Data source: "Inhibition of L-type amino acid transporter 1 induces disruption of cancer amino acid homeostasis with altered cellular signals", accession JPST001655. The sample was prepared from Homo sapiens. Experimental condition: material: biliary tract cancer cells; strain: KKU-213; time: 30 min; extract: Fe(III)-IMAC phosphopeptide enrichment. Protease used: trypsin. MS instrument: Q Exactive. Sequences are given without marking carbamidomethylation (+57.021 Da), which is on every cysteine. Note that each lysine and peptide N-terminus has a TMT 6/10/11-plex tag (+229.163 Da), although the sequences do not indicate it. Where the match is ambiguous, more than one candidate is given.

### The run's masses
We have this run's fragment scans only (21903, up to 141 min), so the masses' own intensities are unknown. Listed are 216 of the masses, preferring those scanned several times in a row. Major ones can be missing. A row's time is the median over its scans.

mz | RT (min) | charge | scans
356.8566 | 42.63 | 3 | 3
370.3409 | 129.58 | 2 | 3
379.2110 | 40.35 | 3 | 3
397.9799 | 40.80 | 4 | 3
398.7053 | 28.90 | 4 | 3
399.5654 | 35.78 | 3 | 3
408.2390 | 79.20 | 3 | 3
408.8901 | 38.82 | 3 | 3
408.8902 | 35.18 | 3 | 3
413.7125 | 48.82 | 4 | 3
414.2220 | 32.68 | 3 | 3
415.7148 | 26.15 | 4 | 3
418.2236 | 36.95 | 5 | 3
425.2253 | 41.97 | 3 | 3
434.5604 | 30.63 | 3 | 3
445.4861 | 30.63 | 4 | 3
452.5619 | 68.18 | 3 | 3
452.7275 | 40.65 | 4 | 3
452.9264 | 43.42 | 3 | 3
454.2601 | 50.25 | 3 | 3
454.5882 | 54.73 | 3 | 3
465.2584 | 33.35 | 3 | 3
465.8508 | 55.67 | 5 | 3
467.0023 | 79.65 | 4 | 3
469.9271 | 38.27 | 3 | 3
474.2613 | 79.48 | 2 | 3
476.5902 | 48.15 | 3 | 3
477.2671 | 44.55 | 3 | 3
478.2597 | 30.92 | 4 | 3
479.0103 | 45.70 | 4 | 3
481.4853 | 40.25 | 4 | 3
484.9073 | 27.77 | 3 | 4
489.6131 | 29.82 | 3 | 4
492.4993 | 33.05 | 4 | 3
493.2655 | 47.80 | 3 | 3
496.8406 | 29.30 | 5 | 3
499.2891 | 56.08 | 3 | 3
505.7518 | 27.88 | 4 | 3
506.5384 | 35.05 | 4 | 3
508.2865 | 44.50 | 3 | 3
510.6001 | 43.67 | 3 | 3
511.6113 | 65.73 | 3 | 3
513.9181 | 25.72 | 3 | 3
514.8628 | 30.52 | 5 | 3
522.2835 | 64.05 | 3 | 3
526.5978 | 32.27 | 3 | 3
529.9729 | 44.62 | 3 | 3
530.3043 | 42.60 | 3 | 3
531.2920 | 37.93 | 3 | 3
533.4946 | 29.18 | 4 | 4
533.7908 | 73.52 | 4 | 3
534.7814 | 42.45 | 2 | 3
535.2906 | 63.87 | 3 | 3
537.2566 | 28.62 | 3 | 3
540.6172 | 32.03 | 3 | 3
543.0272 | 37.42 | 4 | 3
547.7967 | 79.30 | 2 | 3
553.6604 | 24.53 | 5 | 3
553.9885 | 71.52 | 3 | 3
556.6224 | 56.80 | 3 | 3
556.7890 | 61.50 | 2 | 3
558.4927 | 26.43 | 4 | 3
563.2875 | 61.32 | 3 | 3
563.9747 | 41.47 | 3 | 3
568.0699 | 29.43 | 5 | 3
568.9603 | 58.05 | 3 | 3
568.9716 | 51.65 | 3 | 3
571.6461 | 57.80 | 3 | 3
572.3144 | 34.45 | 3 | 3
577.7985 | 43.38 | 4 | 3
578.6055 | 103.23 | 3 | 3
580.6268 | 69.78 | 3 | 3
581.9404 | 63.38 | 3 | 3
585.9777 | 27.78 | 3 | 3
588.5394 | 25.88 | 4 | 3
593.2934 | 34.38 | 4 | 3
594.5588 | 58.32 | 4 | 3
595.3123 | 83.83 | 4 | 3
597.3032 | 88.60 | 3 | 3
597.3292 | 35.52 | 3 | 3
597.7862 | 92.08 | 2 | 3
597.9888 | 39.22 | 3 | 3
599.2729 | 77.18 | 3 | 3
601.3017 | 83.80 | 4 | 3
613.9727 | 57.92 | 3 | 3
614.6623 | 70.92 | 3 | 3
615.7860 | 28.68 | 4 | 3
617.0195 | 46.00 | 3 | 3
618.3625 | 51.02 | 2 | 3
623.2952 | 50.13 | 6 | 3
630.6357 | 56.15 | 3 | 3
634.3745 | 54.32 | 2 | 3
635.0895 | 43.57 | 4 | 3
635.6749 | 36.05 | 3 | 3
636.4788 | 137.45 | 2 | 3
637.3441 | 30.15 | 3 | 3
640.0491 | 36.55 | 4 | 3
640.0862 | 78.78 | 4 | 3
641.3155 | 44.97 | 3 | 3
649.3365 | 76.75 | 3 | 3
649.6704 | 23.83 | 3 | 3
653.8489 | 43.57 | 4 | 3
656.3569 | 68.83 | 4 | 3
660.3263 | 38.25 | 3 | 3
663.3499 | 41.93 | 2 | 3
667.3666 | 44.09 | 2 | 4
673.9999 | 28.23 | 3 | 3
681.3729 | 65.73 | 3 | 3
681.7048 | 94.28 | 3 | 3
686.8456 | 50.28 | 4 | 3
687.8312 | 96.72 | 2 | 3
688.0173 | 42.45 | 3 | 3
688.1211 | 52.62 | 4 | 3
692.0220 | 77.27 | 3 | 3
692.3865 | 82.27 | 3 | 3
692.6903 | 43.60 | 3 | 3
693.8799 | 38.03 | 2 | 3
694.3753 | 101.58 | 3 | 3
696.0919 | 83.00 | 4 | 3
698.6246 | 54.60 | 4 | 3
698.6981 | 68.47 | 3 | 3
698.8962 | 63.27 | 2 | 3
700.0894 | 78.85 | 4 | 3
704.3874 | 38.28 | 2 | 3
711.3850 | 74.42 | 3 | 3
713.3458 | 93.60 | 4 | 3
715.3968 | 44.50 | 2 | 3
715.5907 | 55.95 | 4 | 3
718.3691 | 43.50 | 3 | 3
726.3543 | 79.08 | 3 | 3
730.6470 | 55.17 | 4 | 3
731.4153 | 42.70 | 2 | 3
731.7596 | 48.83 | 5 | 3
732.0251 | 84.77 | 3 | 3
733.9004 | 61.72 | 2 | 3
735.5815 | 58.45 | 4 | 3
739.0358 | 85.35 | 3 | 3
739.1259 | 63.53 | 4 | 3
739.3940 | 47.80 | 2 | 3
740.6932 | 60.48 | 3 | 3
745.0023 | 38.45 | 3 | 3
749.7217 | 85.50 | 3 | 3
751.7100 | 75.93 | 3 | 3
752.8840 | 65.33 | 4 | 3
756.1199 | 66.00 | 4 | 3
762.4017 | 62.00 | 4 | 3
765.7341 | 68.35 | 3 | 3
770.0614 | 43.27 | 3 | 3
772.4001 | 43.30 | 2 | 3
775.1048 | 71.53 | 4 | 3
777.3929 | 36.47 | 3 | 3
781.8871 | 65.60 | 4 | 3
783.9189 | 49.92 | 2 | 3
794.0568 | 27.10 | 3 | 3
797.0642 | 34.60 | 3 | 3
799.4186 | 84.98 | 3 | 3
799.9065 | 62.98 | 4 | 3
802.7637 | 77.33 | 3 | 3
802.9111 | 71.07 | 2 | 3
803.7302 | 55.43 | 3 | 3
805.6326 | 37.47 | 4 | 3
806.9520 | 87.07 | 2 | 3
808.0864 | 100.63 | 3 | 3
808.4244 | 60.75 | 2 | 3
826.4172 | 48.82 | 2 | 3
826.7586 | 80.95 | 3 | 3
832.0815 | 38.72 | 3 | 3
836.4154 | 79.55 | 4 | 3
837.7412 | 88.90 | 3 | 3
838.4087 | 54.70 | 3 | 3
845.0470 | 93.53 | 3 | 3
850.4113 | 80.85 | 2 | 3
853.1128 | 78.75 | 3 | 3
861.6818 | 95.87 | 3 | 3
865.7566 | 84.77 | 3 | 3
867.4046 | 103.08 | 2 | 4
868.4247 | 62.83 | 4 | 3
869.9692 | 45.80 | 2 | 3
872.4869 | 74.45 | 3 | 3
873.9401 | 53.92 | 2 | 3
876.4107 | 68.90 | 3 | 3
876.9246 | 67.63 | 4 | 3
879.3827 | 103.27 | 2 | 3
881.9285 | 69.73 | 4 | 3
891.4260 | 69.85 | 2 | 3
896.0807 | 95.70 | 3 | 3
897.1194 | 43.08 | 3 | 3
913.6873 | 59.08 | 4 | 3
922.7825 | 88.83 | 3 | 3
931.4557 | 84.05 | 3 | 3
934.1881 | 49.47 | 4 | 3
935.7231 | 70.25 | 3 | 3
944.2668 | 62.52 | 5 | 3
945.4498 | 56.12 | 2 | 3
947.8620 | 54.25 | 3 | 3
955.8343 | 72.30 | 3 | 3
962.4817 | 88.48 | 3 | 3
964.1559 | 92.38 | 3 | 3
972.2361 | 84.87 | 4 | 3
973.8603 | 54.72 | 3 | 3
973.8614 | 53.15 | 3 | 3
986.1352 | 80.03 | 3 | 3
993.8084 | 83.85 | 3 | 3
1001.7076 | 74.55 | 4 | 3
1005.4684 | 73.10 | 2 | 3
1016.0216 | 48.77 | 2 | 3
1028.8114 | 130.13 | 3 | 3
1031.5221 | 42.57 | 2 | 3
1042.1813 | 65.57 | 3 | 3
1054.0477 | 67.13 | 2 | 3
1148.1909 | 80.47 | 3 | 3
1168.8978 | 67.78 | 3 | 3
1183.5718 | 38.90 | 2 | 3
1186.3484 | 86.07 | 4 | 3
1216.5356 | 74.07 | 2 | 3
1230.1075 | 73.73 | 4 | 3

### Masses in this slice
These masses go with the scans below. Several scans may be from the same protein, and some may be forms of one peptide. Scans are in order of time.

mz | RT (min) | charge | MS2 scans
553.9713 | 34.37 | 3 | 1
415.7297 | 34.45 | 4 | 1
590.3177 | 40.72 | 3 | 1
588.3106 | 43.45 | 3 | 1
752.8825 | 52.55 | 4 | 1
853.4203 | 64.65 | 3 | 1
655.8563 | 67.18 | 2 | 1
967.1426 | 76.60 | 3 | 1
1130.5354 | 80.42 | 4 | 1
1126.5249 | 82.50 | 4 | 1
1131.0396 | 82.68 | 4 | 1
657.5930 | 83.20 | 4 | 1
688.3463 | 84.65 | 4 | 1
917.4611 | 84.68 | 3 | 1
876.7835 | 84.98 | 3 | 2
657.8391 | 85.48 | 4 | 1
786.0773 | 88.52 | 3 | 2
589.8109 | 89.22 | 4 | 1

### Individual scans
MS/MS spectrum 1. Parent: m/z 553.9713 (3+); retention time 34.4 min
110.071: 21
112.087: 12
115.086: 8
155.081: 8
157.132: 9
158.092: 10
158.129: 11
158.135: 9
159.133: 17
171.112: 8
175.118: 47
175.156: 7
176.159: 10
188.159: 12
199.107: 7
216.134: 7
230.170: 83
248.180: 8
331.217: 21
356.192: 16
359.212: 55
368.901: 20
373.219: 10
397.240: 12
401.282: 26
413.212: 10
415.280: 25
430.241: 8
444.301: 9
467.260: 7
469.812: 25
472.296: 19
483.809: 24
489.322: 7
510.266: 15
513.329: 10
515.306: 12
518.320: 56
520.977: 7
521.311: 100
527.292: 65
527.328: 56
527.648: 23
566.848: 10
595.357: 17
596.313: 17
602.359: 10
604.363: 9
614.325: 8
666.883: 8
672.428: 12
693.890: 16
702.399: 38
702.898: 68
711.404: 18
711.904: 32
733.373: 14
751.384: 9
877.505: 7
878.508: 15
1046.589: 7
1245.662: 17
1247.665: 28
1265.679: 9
Ions assigned:
y1 +R	175.12
y3 +PT	373.22
y4 +G	430.24
y5 +P	527.29
b1 +E	359.21
b2 +I	472.30
b3^2 +K	415.28
b4^2 +H	483.81
y1-NH3	158.09
y3-NH3	356.19
y4-NH3	413.21
y5-NH3	510.27
y6-H3PO4	596.31
y7-H3PO4	733.37
y9-H3PO4^2	602.36
b5-H3PO4^2	518.32
b6-H3PO4^2	566.85
b7-H3PO4^2	595.36
a1	331.22
a2	444.30
parent-H3PO4^3	521.31
int PG	155.08
int PT-CO	171.11
int PT	199.11
H immonium	110.07
R-NH3 immonium	112.09
intact tag	230.17
Call: EIKHS(ph)PGPTR (secure, 99%)

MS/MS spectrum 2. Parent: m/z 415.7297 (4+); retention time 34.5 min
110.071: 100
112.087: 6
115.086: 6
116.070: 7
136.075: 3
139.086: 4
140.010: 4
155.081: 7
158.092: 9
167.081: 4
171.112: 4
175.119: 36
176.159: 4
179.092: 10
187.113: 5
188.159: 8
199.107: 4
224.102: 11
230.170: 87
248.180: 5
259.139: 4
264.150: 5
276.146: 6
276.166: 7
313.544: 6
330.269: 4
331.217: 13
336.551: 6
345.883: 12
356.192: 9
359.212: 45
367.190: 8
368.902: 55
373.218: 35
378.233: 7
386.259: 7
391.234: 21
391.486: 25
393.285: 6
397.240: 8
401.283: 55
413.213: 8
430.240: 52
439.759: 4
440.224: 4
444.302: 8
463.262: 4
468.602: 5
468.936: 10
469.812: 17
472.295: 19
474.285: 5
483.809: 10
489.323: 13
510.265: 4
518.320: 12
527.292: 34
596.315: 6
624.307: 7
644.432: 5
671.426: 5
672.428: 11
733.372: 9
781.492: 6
Same neutral mass as scan 1, at another charge and at about the same time. Recurring here: that scan's b1, b2, b4^2, y1, y3, y4 and y5.
Ions assigned:
y1 +R	175.12
y2 +T	276.17
y3 +P	373.22
y3^2	187.11
y4 +G	430.24
y5 +P	527.29
y5^2	264.15
b1 +E	359.21
b2 +I	472.30
b4^2 +KH	483.81
y1-NH3	158.09
y2-NH3	259.14
y3-NH3	356.19
y4-NH3	413.21
y5-NH3	510.27
y6-H3PO4	596.32
y7-H3PO4	733.37
y7-H3PO4^2	367.19
b5-H3PO4^2	518.32
a1	331.22
a2	444.30
parent-H3PO4^4	391.23
int PG	155.08
int PT-CO	171.11
int PT	199.11
H immonium	110.07
R-NH3 immonium	112.09
intact tag	230.17
parent-H3PO4^4+i	391.49
Call: EIKHS(ph)PGPTR (secure, 99%)

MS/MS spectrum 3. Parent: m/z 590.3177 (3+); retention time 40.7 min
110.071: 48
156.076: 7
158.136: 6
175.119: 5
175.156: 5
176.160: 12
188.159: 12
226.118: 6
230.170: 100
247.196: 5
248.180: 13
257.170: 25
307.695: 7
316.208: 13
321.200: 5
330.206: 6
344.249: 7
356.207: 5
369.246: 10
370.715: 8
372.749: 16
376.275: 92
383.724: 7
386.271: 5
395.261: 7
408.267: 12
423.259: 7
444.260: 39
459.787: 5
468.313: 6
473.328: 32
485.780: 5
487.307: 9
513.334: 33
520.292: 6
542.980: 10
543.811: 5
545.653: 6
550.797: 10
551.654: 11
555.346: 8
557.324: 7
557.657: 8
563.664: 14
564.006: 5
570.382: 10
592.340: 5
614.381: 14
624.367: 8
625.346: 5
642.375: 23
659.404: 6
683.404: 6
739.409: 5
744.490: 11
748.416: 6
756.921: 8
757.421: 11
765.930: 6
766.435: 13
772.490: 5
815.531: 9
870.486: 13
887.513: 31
Ions assigned:
y1 +K	376.28
y2 +H	513.33
y2^2	257.17
y3 +T	614.38
y3^2	307.70
b1 +R	386.27
b4 +VSS	659.40
b4^2	330.21
b5 +L	772.49
b6 +D	887.51
b6^2	444.26
y4-H3PO4	683.40
b2-NH3	468.31
b3-NH3	555.35
b4-NH3	642.38
b4-H2O^2	321.20
b6-NH3	870.49
b7-H2O^2	485.78
a5	744.49
parent-H3PO4^3	557.66
H immonium	110.07
intact tag	230.17
Call: RVSSLDTS(ph)THK (uncertain, 55%); or RVSSLDT(ph)STHK (uncertain, 45%)

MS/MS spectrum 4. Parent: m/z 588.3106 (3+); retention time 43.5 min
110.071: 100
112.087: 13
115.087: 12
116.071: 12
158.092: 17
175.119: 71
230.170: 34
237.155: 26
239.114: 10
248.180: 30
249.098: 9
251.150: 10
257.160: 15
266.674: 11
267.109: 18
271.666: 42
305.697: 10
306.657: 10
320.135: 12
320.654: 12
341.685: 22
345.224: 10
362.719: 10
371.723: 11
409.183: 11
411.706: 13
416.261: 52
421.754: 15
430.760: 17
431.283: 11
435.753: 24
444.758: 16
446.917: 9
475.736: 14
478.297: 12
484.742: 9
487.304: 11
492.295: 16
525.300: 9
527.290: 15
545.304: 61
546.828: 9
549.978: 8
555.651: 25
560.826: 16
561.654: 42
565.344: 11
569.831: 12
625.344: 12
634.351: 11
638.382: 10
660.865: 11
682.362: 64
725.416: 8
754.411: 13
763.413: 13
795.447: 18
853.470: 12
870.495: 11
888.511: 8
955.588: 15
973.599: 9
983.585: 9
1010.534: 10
Ions assigned:
y1 +R	175.12
y3 +AV	345.22
y4 +A	416.26
y5 +E	545.30
y6 +H	682.36
y6^2	341.69
y7 +I	795.45
y9 +SQ	1010.53
b2^2 +SR	237.16
b3^2 +S(ph)	320.65
b6^2 +LSQ	484.74
y1-NH3	158.09
y2-NH3	257.16
y5-H2O	527.29
b3-H3PO4^2	271.67
b5-H3PO4^2	371.72
b5-H2O^2	411.71
b6-H3PO4	870.50
b6-H3PO4^2	435.75
b6-H2O^2	475.74
b7-H3PO4	983.59
b7-H3PO4^2	492.30
b8-H3PO4^2	560.83
b9-H3PO4^2	625.34
b10-H3PO4^2	660.87
parent-H3PO4^3	555.65
int HE-CO	239.11
int HE-H2O	249.10
int IH	251.15
int HE	267.11
int HEAA	409.18
H immonium	110.07
R-NH3 immonium	112.09
intact tag	230.17
Call: SRS(ph)LSQIHEAAVR (probable, 95%)

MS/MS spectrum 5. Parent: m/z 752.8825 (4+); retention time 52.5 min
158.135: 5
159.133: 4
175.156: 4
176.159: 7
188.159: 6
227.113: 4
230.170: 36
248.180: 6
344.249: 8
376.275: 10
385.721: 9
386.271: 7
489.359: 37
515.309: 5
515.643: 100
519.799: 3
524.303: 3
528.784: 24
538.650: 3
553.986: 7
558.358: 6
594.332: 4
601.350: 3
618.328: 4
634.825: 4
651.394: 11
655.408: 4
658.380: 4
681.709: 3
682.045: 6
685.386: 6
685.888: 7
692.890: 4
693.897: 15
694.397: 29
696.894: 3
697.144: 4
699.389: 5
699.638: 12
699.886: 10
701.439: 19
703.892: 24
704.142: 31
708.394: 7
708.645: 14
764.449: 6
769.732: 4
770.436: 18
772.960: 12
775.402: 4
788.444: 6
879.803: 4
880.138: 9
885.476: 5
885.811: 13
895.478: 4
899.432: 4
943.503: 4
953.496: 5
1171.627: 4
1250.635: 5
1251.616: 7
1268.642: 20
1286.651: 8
Ions assigned:
y1 +K	376.28
y2 +L	489.36
y4 +PD	701.44
y6^2 +GK	558.36
y8^2 +GE	651.39
y10^2 +SR	772.96
y10^3	515.64
y11^3 +N(deam)	553.99
b1 +R	386.27
b5	788.44
y10-NH3^2	764.45
b4-H2O	655.41
b5-H2O	770.44
b5-H2O^2	385.72
int GEGK	601.35
intact tag	230.17
Call: RTVSDNS(ph)LS(ph)N(deam)SRGEGKPDLK (outside chance, 15%); or RTVS(ph)DNSLSNS(ph)RGEGKPDLK isolated at M+1 (outside chance, 15%); or RTVSDNS(ph)LSNS(ph)RGEGKPDLK isolated at M+1 (outside chance, 10%); or RT(ph)VSDNSLSNS(ph)RGEGKPDLK isolated at M+1 (outside chance, 10%)

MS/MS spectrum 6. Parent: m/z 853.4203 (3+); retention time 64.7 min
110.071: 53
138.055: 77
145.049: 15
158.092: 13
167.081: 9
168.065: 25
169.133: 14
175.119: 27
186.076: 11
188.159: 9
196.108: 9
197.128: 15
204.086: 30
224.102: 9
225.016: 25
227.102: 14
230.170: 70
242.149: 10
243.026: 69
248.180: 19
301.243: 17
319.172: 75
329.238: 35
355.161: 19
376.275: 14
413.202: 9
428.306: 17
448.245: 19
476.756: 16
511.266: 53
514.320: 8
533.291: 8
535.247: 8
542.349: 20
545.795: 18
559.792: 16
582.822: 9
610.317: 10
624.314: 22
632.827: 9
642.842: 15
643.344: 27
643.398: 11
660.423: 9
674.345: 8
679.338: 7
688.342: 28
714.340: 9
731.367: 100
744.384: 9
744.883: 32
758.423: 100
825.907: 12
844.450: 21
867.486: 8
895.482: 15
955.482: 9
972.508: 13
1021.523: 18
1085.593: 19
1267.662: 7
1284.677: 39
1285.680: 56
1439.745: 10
Ions assigned:
y1 +R	175.12
y3 +SG	319.17
y5 +TD	535.25
y7 +PV	731.37
y8 +I	844.45
y9 +Q	972.51
y10 +L	1085.59
y13 +PEQ	1439.75
b1 +V	329.24
b2 +V	428.31
b3 +N	542.35
b4 +T	643.40
b5 +D	758.42
b6 +H	895.48
b6^2	448.25
b7^2 +G	476.76
y1-NH3	158.09
y7-NH3	714.34
y9-NH3	955.48
b8-H3PO4	1021.52
b8-H3PO4^2	511.27
b9-H3PO4^2	559.79
b10-H3PO4^2	624.31
b11-H3PO4^2	688.34
b12-H3PO4^2	744.88
a1	301.24
a6	867.49
int PV-CO	169.13
int PV	197.13
int PE	227.10
int QL	242.15
int PEQ	355.16
int PVTD	413.20
H immonium	110.07
intact tag	230.17
Call: VVNTDHGS(ph)PEQLQIPVTDSGR (secure, 99%)

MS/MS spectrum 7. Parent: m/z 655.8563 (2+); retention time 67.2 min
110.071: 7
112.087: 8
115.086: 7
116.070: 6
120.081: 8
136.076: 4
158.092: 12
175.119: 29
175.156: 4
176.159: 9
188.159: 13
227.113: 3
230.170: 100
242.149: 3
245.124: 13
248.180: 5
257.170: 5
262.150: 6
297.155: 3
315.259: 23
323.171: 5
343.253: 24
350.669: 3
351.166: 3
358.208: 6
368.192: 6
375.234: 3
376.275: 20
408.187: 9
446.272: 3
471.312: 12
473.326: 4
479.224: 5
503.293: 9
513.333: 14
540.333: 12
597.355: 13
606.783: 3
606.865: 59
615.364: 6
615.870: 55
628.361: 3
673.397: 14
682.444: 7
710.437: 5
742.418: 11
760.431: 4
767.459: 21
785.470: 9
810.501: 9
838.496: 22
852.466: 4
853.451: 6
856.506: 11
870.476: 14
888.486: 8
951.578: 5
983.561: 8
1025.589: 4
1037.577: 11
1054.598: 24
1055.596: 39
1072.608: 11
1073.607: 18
Ions assigned:
y1 +R	175.12
y2 +S	262.15
y3 +L	375.23
y4 +A	446.27
y5 +G	503.29
y7 +GL	673.40
b1 +I	343.25
b2 +Q	471.31
y1-NH3	158.09
y2-NH3	245.12
y3-NH3	358.21
y8-H3PO4	742.42
y9-H3PO4	870.48
b3-H3PO4	540.33
b4-H3PO4	597.36
b5-H3PO4	710.44
b6-H3PO4	767.46
b7-H3PO4	838.50
b8-H3PO4	951.58
a1	315.26
parent-H3PO4^2	606.87
int LGA	242.15
R-NH3 immonium	112.09
intact tag	230.17
Call: IQS(ph)GLGALSR (secure, 99%)

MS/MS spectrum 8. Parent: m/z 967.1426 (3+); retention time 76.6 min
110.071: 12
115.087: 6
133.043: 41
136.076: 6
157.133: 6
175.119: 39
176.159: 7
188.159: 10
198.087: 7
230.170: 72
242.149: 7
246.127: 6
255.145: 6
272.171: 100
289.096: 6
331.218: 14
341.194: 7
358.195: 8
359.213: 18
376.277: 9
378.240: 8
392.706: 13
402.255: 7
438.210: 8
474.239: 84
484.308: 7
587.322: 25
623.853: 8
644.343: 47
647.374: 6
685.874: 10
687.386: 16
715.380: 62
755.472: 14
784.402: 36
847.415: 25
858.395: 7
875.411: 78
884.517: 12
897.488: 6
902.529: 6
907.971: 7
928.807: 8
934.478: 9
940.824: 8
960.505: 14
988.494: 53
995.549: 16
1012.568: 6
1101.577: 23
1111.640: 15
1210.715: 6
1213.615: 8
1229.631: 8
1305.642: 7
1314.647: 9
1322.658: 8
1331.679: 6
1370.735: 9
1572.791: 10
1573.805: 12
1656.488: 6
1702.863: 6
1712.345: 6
Ions assigned:
y1 +R	175.12
y2 +P	272.17
b1 +E	359.21
b2 +D	474.24
b3 +L	587.32
b4 +G	644.34
b5 +A	715.38
b6 +C	875.41
b7 +L	988.49
b8 +L	1101.58
b9 +Q	1229.63
y2-NH3	255.15
y3-H3PO4	341.19
y5-H3PO4	755.47
y5-H3PO4^2	378.24
y6-H3PO4	884.52
y7-H3PO4	1012.57
y8-H3PO4	1111.64
y9-H3PO4	1210.72
y10-H3PO4	1370.74
y10-H3PO4^2	685.87
y12-H3PO4	1572.79
a1	331.22
a5	687.39
a6	847.42
a7	960.51
parent-H3PO4^3	934.48
int LQ	242.15
int GAC	289.10
C(cam) immonium	133.04
intact tag	230.17
y12-H3PO4+i	1573.81
Call: EDLGACLLQSDCVVQEGKS(ph)PR (secure, 99%)

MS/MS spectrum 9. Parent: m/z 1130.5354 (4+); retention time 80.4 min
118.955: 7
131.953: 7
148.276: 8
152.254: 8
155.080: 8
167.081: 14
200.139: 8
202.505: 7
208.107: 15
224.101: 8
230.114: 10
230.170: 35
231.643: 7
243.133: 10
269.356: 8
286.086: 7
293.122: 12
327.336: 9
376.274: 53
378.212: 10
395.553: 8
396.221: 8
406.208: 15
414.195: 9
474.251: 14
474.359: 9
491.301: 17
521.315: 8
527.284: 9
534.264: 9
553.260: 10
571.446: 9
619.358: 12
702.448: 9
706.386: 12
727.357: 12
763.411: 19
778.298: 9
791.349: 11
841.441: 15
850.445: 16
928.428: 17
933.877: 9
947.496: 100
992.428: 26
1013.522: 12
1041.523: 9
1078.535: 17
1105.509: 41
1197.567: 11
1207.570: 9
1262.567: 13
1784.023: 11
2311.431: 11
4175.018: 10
Ions assigned:
y1 +K	376.27
y2 +D	491.30
y3 +Q	619.36
y4 +S	706.39
y5 +G	763.41
y6 +S	850.45
y7 +P	947.50
y7^2	474.25
y8 +M	1078.54
y9 +E	1207.57
b5	791.35
b7 +SN	992.43
b8 +I	1105.51
b5-CH4SO	727.36
b7-CH4SO	928.43
int PG	155.08
int TQ	230.11
int LE	243.13
int PGLQ	396.22
int QPST	414.20
int PSTQL	527.28
intact tag	230.17
Call: NQM(ox)GDSNISS(ph)PGLQPSTQLSNLGSTETLEEMPSGSQDK (outside chance, 30%); or NQM(ox)GDSNISSPGLQPS(ph)TQLSNLGSTETLEEMPSGSQDK (outside chance, 10%); or NQM(ox)GDSNISSPGLQPSTQLS(ph)NLGSTETLEEMPSGSQDK (outside chance, 10%); or NQM(ox)GDSNISSPGLQPSTQLSNLGS(ph)TETLEEMPSGSQDK (outside chance, 10%)

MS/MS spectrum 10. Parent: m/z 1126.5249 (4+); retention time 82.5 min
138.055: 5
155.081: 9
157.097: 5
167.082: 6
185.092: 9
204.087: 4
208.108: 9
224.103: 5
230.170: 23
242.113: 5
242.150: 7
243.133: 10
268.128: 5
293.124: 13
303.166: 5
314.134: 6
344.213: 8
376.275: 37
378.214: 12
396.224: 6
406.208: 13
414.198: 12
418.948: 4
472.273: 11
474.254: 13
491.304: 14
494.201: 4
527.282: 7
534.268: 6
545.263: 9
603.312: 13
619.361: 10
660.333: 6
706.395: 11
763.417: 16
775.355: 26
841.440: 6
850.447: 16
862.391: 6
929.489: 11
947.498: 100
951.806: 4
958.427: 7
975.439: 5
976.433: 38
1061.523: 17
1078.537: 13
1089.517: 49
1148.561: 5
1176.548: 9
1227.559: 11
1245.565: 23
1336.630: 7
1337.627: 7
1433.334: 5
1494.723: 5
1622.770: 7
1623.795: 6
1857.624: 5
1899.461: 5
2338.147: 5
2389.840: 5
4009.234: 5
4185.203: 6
Ions assigned:
y1 +K	376.28
y2 +D	491.30
y3 +Q	619.36
y4 +S	706.40
y5 +G	763.42
y6 +S	850.45
y7 +P	947.50
y7^2	474.25
y8 +M	1078.54
y10 +EE	1336.63
b1 +N	344.21
b2 +Q	472.27
b3 +M	603.31
b4 +G	660.33
b5 +D	775.36
b6 +S	862.39
b7 +N	976.43
b8 +I	1089.52
b9 +S	1176.55
y7-H2O	929.49
y8-NH3	1061.52
y26-H2O^2	1494.72
b7-H2O	958.43
b10-H3PO4	1245.57
a9	1148.56
int PG	155.08
int PS-CO	157.10
int PS-H2O	167.08
int PS	185.09
int PSG-H2O	224.10
int PSG	242.11
int LQ	242.15
int LE	243.13
int PGLQ	396.22
int QPST	414.20
int PSTQL	527.28
intact tag	230.17
y10+i	1337.63
Call: NQMGDSNISS(ph)PGLQPSTQLSNLGSTETLEEMPSGSQDK (uncertain, 60%); or NQMGDSNISSPGLQPS(ph)TQLSNLGSTETLEEMPSGSQDK (outside chance, 10%); or NQMGDSNISSPGLQPSTQLS(ph)NLGSTETLEEMPSGSQDK (outside chance, 5%); or NQMGDSNISSPGLQPSTQLSNLGS(ph)TETLEEMPSGSQDK (outside chance, 5%)

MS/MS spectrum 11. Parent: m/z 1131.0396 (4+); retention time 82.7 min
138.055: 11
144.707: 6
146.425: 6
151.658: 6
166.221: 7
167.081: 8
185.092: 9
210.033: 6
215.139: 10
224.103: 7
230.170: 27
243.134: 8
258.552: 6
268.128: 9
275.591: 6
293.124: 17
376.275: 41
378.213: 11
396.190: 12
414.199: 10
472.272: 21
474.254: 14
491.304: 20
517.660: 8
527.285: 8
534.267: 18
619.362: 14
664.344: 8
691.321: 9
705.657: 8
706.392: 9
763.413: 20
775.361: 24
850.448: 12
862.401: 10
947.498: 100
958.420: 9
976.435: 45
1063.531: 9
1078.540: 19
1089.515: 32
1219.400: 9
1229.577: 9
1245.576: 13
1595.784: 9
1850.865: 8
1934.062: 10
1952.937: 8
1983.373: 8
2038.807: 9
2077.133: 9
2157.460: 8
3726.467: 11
Ions assigned:
y1 +K	376.28
y2 +D	491.30
y3 +Q	619.36
y4 +S	706.39
y5 +G	763.41
y6 +S	850.45
y7 +P	947.50
y7^2	474.25
b2 +NQ	472.27
b5 +MGD	775.36
b6 +S	862.40
b7 +N	976.44
b8 +I	1089.52
b7-H2O	958.42
b10-H3PO4	1245.58
int PS-H2O	167.08
int PS	185.09
int TL	215.14
int LE	243.13
int QPST	414.20
int PSTQL	527.29
intact tag	230.17
Call: NQMGDSNISS(ph)PGLQPSTQLSNLGSTETLEEM(ox)PSGSQDK isolated at M+2 (uncertain, 45%); or NQMGDSNIS(ph)SPGLQPSTQLSNLGSTETLEEM(ox)PSGSQDK isolated at M+2 (outside chance, 15%)

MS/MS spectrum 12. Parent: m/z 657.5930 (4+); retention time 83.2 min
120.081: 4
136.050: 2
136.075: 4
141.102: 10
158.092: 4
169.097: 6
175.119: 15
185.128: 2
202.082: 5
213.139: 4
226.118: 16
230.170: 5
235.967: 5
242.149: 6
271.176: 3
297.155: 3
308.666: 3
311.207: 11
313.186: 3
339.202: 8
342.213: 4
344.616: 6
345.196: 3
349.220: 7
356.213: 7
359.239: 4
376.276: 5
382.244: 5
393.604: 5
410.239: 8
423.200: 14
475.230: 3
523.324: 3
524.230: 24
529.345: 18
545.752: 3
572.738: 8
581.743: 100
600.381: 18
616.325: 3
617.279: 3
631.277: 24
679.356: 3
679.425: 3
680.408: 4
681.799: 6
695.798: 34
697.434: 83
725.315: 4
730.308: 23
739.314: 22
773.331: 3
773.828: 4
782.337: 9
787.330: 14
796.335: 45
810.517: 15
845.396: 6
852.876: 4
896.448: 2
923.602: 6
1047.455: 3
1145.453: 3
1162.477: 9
Ions assigned:
y1 +R	175.12
y3 +AL	359.24
y5 +GI	529.35
y6 +A	600.38
y7 +P	697.43
y7^2	349.22
y8 +L	810.52
y9 +L	923.60
b1 +D	345.20
b3 +RD	616.33
b3^2	308.67
b5 +ND	845.40
b5^2	423.20
b7 +SD	1047.46
b7^2	524.23
b8 +D	1162.48
b8^2	581.74
b9^2 +V	631.28
b10^2 +E	695.80
b11^2 +S	739.31
b12^2 +N	796.34
b13^2 +L	852.88
y1-NH3	158.09
y2-NH3	271.18
y3-NH3	342.21
y7-NH3	680.41
b2-H2O^2	242.15
b8-NH3	1145.45
b8-H2O^2	572.74
b11-H2O^2	730.31
b12-H2O^2	787.33
int PA-CO	141.10
int PA	169.10
int IA	185.13
int SN	202.08
int PAG	226.12
int AGIA	313.19
int LPAG	339.20
int PAGIA	410.24
int PAGIAL	523.32
intact tag	230.17
Call: DRDNDSDDVESNLLLPAGIALR (secure, 99%)

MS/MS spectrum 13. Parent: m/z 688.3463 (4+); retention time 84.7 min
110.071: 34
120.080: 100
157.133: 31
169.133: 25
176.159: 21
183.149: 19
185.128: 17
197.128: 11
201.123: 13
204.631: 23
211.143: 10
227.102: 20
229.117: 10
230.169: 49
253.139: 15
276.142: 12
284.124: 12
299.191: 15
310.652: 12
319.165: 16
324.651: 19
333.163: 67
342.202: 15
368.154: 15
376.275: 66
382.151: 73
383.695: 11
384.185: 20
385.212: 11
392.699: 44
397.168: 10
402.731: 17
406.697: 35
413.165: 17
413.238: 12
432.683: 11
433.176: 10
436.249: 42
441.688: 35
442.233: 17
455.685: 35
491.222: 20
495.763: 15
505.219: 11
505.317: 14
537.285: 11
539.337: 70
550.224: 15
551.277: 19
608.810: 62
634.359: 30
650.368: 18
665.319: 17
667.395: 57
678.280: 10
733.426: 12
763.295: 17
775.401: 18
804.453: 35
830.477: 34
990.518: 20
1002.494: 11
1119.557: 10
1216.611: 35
Ions assigned:
y1 +K	376.28
y2 +Y	539.34
y3 +Q	667.40
y4 +H	804.45
y4^2	402.73
y6 +GE	990.52
y6^2	495.76
y7 +E	1119.56
y8 +P	1216.61
y8^2	608.81
b1 +S(ph)	397.17
b4 +HND	763.30
b4^2	382.15
b5^2 +F	455.69
b6^2 +V	505.22
y3-NH3	650.37
y7-H2O^2	551.28
b2-H3PO4	436.25
b4-H3PO4	665.32
b4-H3PO4^2	333.16
b5-H3PO4^2	406.70
int AI-CO	157.13
int LP-CO	183.15
int AI	185.13
int LD-CO	201.12
int LP	211.14
int PE	227.10
int LD	229.12
int PEG	284.12
int ILD	342.20
int PEGE	413.17
int AILD	413.24
int PEGEH	550.22
int PEGEHQ	678.28
H immonium	110.07
F immonium	120.08
intact tag	230.17
Call: S(ph)HNDFVAILDLPEGEHQYK (secure, 98%)

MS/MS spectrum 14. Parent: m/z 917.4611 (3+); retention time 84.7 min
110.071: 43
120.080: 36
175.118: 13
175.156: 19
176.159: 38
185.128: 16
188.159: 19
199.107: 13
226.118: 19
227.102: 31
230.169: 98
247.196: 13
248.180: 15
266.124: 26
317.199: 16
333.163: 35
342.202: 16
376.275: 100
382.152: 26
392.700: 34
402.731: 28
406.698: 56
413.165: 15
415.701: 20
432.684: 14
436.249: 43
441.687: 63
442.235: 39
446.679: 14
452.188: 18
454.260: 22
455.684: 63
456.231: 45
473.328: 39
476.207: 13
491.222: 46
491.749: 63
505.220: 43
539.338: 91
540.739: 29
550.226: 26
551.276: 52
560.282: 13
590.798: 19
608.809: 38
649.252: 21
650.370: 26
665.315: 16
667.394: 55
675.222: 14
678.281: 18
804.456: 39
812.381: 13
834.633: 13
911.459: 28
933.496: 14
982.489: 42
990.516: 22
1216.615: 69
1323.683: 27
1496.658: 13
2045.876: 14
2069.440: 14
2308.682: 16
The same neutral mass as scan 13, at another charge and at about the same time. Shared peaks include that scan's y1, y2, y3, y4, y4^2, y6, y8 and y8^2.
Ions assigned:
y1 +K	376.28
y2 +Y	539.34
y3 +Q	667.39
y4 +H	804.46
y4^2	402.73
y5 +E	933.50
y6 +G	990.52
y7^2 +E	560.28
y8 +P	1216.62
y8^2	608.81
b4^2	382.15
b5^2 +F	455.68
b6^2 +V	505.22
b7^2 +A	540.74
y3-NH3	650.37
y7-H2O^2	551.28
b2-H3PO4	436.25
b4-H3PO4	665.32
b4-H3PO4^2	333.16
b5-H3PO4	812.38
b5-H3PO4^2	406.70
b5-H2O^2	446.68
b6-H3PO4^2	456.23
b7-H3PO4	982.49
b7-H3PO4^2	491.75
b10-H3PO4	1323.68
parent-H2O^3	911.46
int AI	185.13
int PE-CO	199.11
int PE	227.10
int HQ	266.12
int ILD	342.20
int PEGE	413.17
int GEHQ	452.19
int PEGEH	550.23
int PEGEHQ	678.28
H immonium	110.07
F immonium	120.08
intact tag	230.17
Call: S(ph)HNDFVAILDLPEGEHQYK (probable, 95%)

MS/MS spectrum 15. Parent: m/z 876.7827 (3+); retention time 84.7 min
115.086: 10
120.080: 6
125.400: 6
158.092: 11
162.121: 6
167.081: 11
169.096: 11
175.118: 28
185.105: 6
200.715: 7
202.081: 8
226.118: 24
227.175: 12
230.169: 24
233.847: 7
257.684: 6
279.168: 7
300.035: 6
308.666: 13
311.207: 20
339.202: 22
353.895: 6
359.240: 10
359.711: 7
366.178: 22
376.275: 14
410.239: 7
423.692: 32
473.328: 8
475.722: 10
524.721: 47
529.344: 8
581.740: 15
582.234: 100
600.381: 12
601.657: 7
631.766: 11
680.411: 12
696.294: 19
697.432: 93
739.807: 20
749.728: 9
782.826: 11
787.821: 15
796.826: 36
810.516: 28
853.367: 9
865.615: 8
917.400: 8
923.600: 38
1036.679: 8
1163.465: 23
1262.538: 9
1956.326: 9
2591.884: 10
Relative to scan 12, this peptide measures about 0.98 Da heavier. The peaks in common include scan 12's b3^2, y1, y3, y5, y6, y7, y8 and y9. Moved by the same mass, divided by the ion's charge: that scan's b5^2 to 423.69, b7^2 to 524.72, b8 to 1163.47, b8^2 to 582.23, b9^2 to 631.77.
Ions assigned:
y1 +R	175.12
y3 +AL	359.24
y5 +GI	529.34
y6 +A	600.38
y7 +P	697.43
y8 +L	810.52
y9 +L	923.60
y10 +L	1036.68
b3^2 +DRD	308.67
b4^2 +N(deam)	366.18
b5^2 +D	423.69
b7^2 +SD	524.72
b8 +D	1163.47
b8^2	582.23
b9 +V	1262.54
b9^2	631.77
b10^2 +E	696.29
b11^2 +S	739.81
b12^2 +N	796.83
b13^2 +L	853.37
y1-NH3	158.09
y7-NH3	680.41
b12-H2O^2	787.82
int PA	169.10
int SN	202.08
int PAG	226.12
int LL	227.18
int LPAG	339.20
int PAGIA	410.24
intact tag	230.17
Call: DRDN(deam)DSDDVESNLLLPAGIALR (secure, 98%)

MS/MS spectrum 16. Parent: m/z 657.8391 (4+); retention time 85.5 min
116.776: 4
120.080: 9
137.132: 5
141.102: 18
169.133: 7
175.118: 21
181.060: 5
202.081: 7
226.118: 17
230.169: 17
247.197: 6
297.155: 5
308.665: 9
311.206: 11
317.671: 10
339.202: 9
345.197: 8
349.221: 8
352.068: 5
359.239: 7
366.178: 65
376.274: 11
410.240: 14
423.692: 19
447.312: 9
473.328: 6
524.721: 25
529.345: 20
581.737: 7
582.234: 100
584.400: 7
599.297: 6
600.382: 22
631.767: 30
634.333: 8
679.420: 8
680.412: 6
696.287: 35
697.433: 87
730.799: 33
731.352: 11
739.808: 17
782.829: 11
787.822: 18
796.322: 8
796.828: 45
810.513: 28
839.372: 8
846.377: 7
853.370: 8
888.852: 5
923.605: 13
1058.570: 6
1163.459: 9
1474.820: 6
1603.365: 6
Same neutral mass as scan 15, in a different charge state. The peaks in common include that scan's b13^2, y1, y3, y5, y6, y7, y8 and y9.
Ions assigned:
y1 +R	175.12
y3 +AL	359.24
y5 +GI	529.35
y6 +A	600.38
y7 +P	697.43
y7^2	349.22
y8 +L	810.51
y9 +L	923.61
b1 +D	345.20
b3^2 +RD	308.67
b4 +N(deam)	731.35
b4^2	366.18
b5 +D	846.38
b5^2	423.69
b7^2 +SD	524.72
b8 +D	1163.46
b8^2	582.23
b9^2 +V	631.77
b10^2 +E	696.29
b11^2 +S	739.81
b12^2 +N	796.83
b13^2 +L	853.37
y7-NH3	680.41
b3-NH3	599.30
b11-H2O^2	730.80
b12-H2O^2	787.82
int SN	202.08
int PAG	226.12
int LPAG	339.20
int PAGIA	410.24
intact tag	230.17
Call: DRDN(deam)DSDDVESNLLLPAGIALR (secure, 99%)

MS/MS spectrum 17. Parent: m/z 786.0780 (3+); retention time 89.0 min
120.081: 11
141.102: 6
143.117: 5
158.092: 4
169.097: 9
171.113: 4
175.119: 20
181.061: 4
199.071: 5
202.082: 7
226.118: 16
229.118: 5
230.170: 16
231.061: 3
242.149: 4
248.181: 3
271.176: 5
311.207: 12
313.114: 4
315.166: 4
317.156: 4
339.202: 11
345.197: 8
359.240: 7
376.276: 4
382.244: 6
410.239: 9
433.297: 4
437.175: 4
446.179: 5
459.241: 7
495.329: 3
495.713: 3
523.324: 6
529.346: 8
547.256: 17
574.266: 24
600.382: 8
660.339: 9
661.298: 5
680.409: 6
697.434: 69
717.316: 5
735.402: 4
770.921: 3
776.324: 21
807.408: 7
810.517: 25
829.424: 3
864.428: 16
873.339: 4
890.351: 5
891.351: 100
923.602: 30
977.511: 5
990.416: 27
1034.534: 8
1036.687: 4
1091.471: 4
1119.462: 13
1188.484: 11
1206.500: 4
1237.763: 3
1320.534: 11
Against scan 12, the neutral mass is about 271.13 Da lighter. Shared peaks include scan 12's b1, y1, y3, y5, y6, y7, y8 and y9. Moved by the same mass: scan 12's b5 to 574.27 (b3 here), b7 to 776.32 (b5 here), b8 to 891.35 (b6 here).
Ions assigned:
y1 +R	175.12
y3 +AL	359.24
y5 +GI	529.35
y6 +A	600.38
y7 +P	697.43
y8 +L	810.52
y9 +L	923.60
y10 +L	1036.69
y12 +SN	1237.76
b1 +D	345.20
b2 +N	459.24
b3 +D	574.27
b4 +S	661.30
b5 +D	776.32
b6 +D	891.35
b7 +V	990.42
b8 +E	1119.46
b9 +S	1206.50
b10 +N	1320.53
y1-NH3	158.09
y2-NH3	271.18
y7-NH3	680.41
b6-H2O	873.34
b9-H2O	1188.48
a8	1091.47
int PA-CO	141.10
int GI-CO	143.12
int PA	169.10
int GI	171.11
int SN	202.08
int PAG	226.12
int VE	229.12
int DD	231.06
int AGI	242.15
int SNL	315.17
int LPAG	339.20
int PAGIA	410.24
int PAGIAL	523.32
intact tag	230.17
Call: DNDSDDVESNLLLPAGIALR (secure, 99%)

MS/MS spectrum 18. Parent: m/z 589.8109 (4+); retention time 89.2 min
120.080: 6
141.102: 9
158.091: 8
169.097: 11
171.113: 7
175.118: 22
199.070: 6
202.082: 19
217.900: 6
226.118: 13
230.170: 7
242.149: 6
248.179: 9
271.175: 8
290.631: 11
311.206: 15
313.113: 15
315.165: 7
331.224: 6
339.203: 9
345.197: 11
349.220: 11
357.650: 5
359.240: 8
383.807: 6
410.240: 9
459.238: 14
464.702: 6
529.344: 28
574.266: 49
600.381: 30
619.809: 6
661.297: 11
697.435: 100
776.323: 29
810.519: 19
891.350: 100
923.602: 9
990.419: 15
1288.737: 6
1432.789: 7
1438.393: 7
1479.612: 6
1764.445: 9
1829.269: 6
The same neutral mass as scan 17, at another charge and at about the same time. Recurring here: that scan's b7, y1, y3, y5, y6, y7, y8 and y9.
Ions assigned:
y1 +R	175.12
y3 +AL	359.24
y5 +GI	529.34
y6 +A	600.38
y7 +P	697.44
y7^2	349.22
y8 +L	810.52
y9 +L	923.60
b1 +D	345.20
b2 +N	459.24
b3 +D	574.27
b4 +S	661.30
b5 +D	776.32
b6 +D	891.35
b7 +V	990.42
y1-NH3	158.09
y2-NH3	271.18
int PA-CO	141.10
int PA	169.10
int GI	171.11
int SN	202.08
int PAG	226.12
int AGI	242.15
int SNL	315.17
int LPAG	339.20
int PAGIA	410.24
intact tag	230.17
Call: DNDSDDVESNLLLPAGIALR (secure, 99%)

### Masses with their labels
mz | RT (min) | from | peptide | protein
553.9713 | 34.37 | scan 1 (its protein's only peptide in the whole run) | EIKHS(ph)PGPTR | OPTN (rests on one peptide)
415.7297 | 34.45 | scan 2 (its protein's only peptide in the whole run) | EIKHS(ph)PGPTR | OPTN (rests on one peptide)
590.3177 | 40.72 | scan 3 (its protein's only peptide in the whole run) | RVSSLDTS(ph)THK (site uncertain) | DDX50 (rests on one peptide)
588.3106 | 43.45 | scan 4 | SRS(ph)LSQIHEAAVR | MYOF
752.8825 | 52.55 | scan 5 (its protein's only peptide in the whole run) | RTVSDNS(ph)LS(ph)N(deam)SRGEGKPDLK (only a guess) | FNBP1, if the peptide is right (rests on one peptide)
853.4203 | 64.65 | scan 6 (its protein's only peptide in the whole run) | VVNTDHGS(ph)PEQLQIPVTDSGR | SDE2 (rests on one peptide)
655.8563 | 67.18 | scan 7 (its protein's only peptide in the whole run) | IQS(ph)GLGALSR | CAVIN3 (rests on one peptide)
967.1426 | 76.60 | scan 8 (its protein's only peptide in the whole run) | EDLGACLLQSDCVVQEGKS(ph)PR | COA5 (rests on one peptide)
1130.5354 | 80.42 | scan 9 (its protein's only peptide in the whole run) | NQM(ox)GDSNISS(ph)PGLQPSTQLSNLGSTETLEEMPSGSQDK (only a guess) | DCP1A, if the peptide is right (rests on one peptide)
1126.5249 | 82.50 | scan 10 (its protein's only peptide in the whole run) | NQMGDSNISS(ph)PGLQPSTQLSNLGSTETLEEMPSGSQDK (site uncertain) | DCP1A (rests on one peptide)
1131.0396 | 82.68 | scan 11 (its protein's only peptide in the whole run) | NQMGDSNISS(ph)PGLQPSTQLSNLGSTETLEEM(ox)PSGSQDK isolated at M+2 (only a guess) | DCP1A, if the peptide is right (rests on one peptide)
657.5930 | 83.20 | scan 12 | DRDNDSDDVESNLLLPAGIALR | MYOF
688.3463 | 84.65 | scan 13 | S(ph)HNDFVAILDLPEGEHQYK | PRKAB2
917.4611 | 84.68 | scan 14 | S(ph)HNDFVAILDLPEGEHQYK | PRKAB2
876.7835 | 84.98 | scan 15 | DRDN(deam)DSDDVESNLLLPAGIALR | MYOF
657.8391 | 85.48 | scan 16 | DRDN(deam)DSDDVESNLLLPAGIALR | MYOF
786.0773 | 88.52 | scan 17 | DNDSDDVESNLLLPAGIALR | MYOF
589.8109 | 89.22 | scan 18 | DNDSDDVESNLLLPAGIALR | MYOF

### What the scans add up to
- Scans 4, 12, 15, 16, 17 and 18: 3 peptides of Myoferlin (MYOF, Q9NZM1). These scans cover residues 335-356 and 727-739 of its 2061 residues.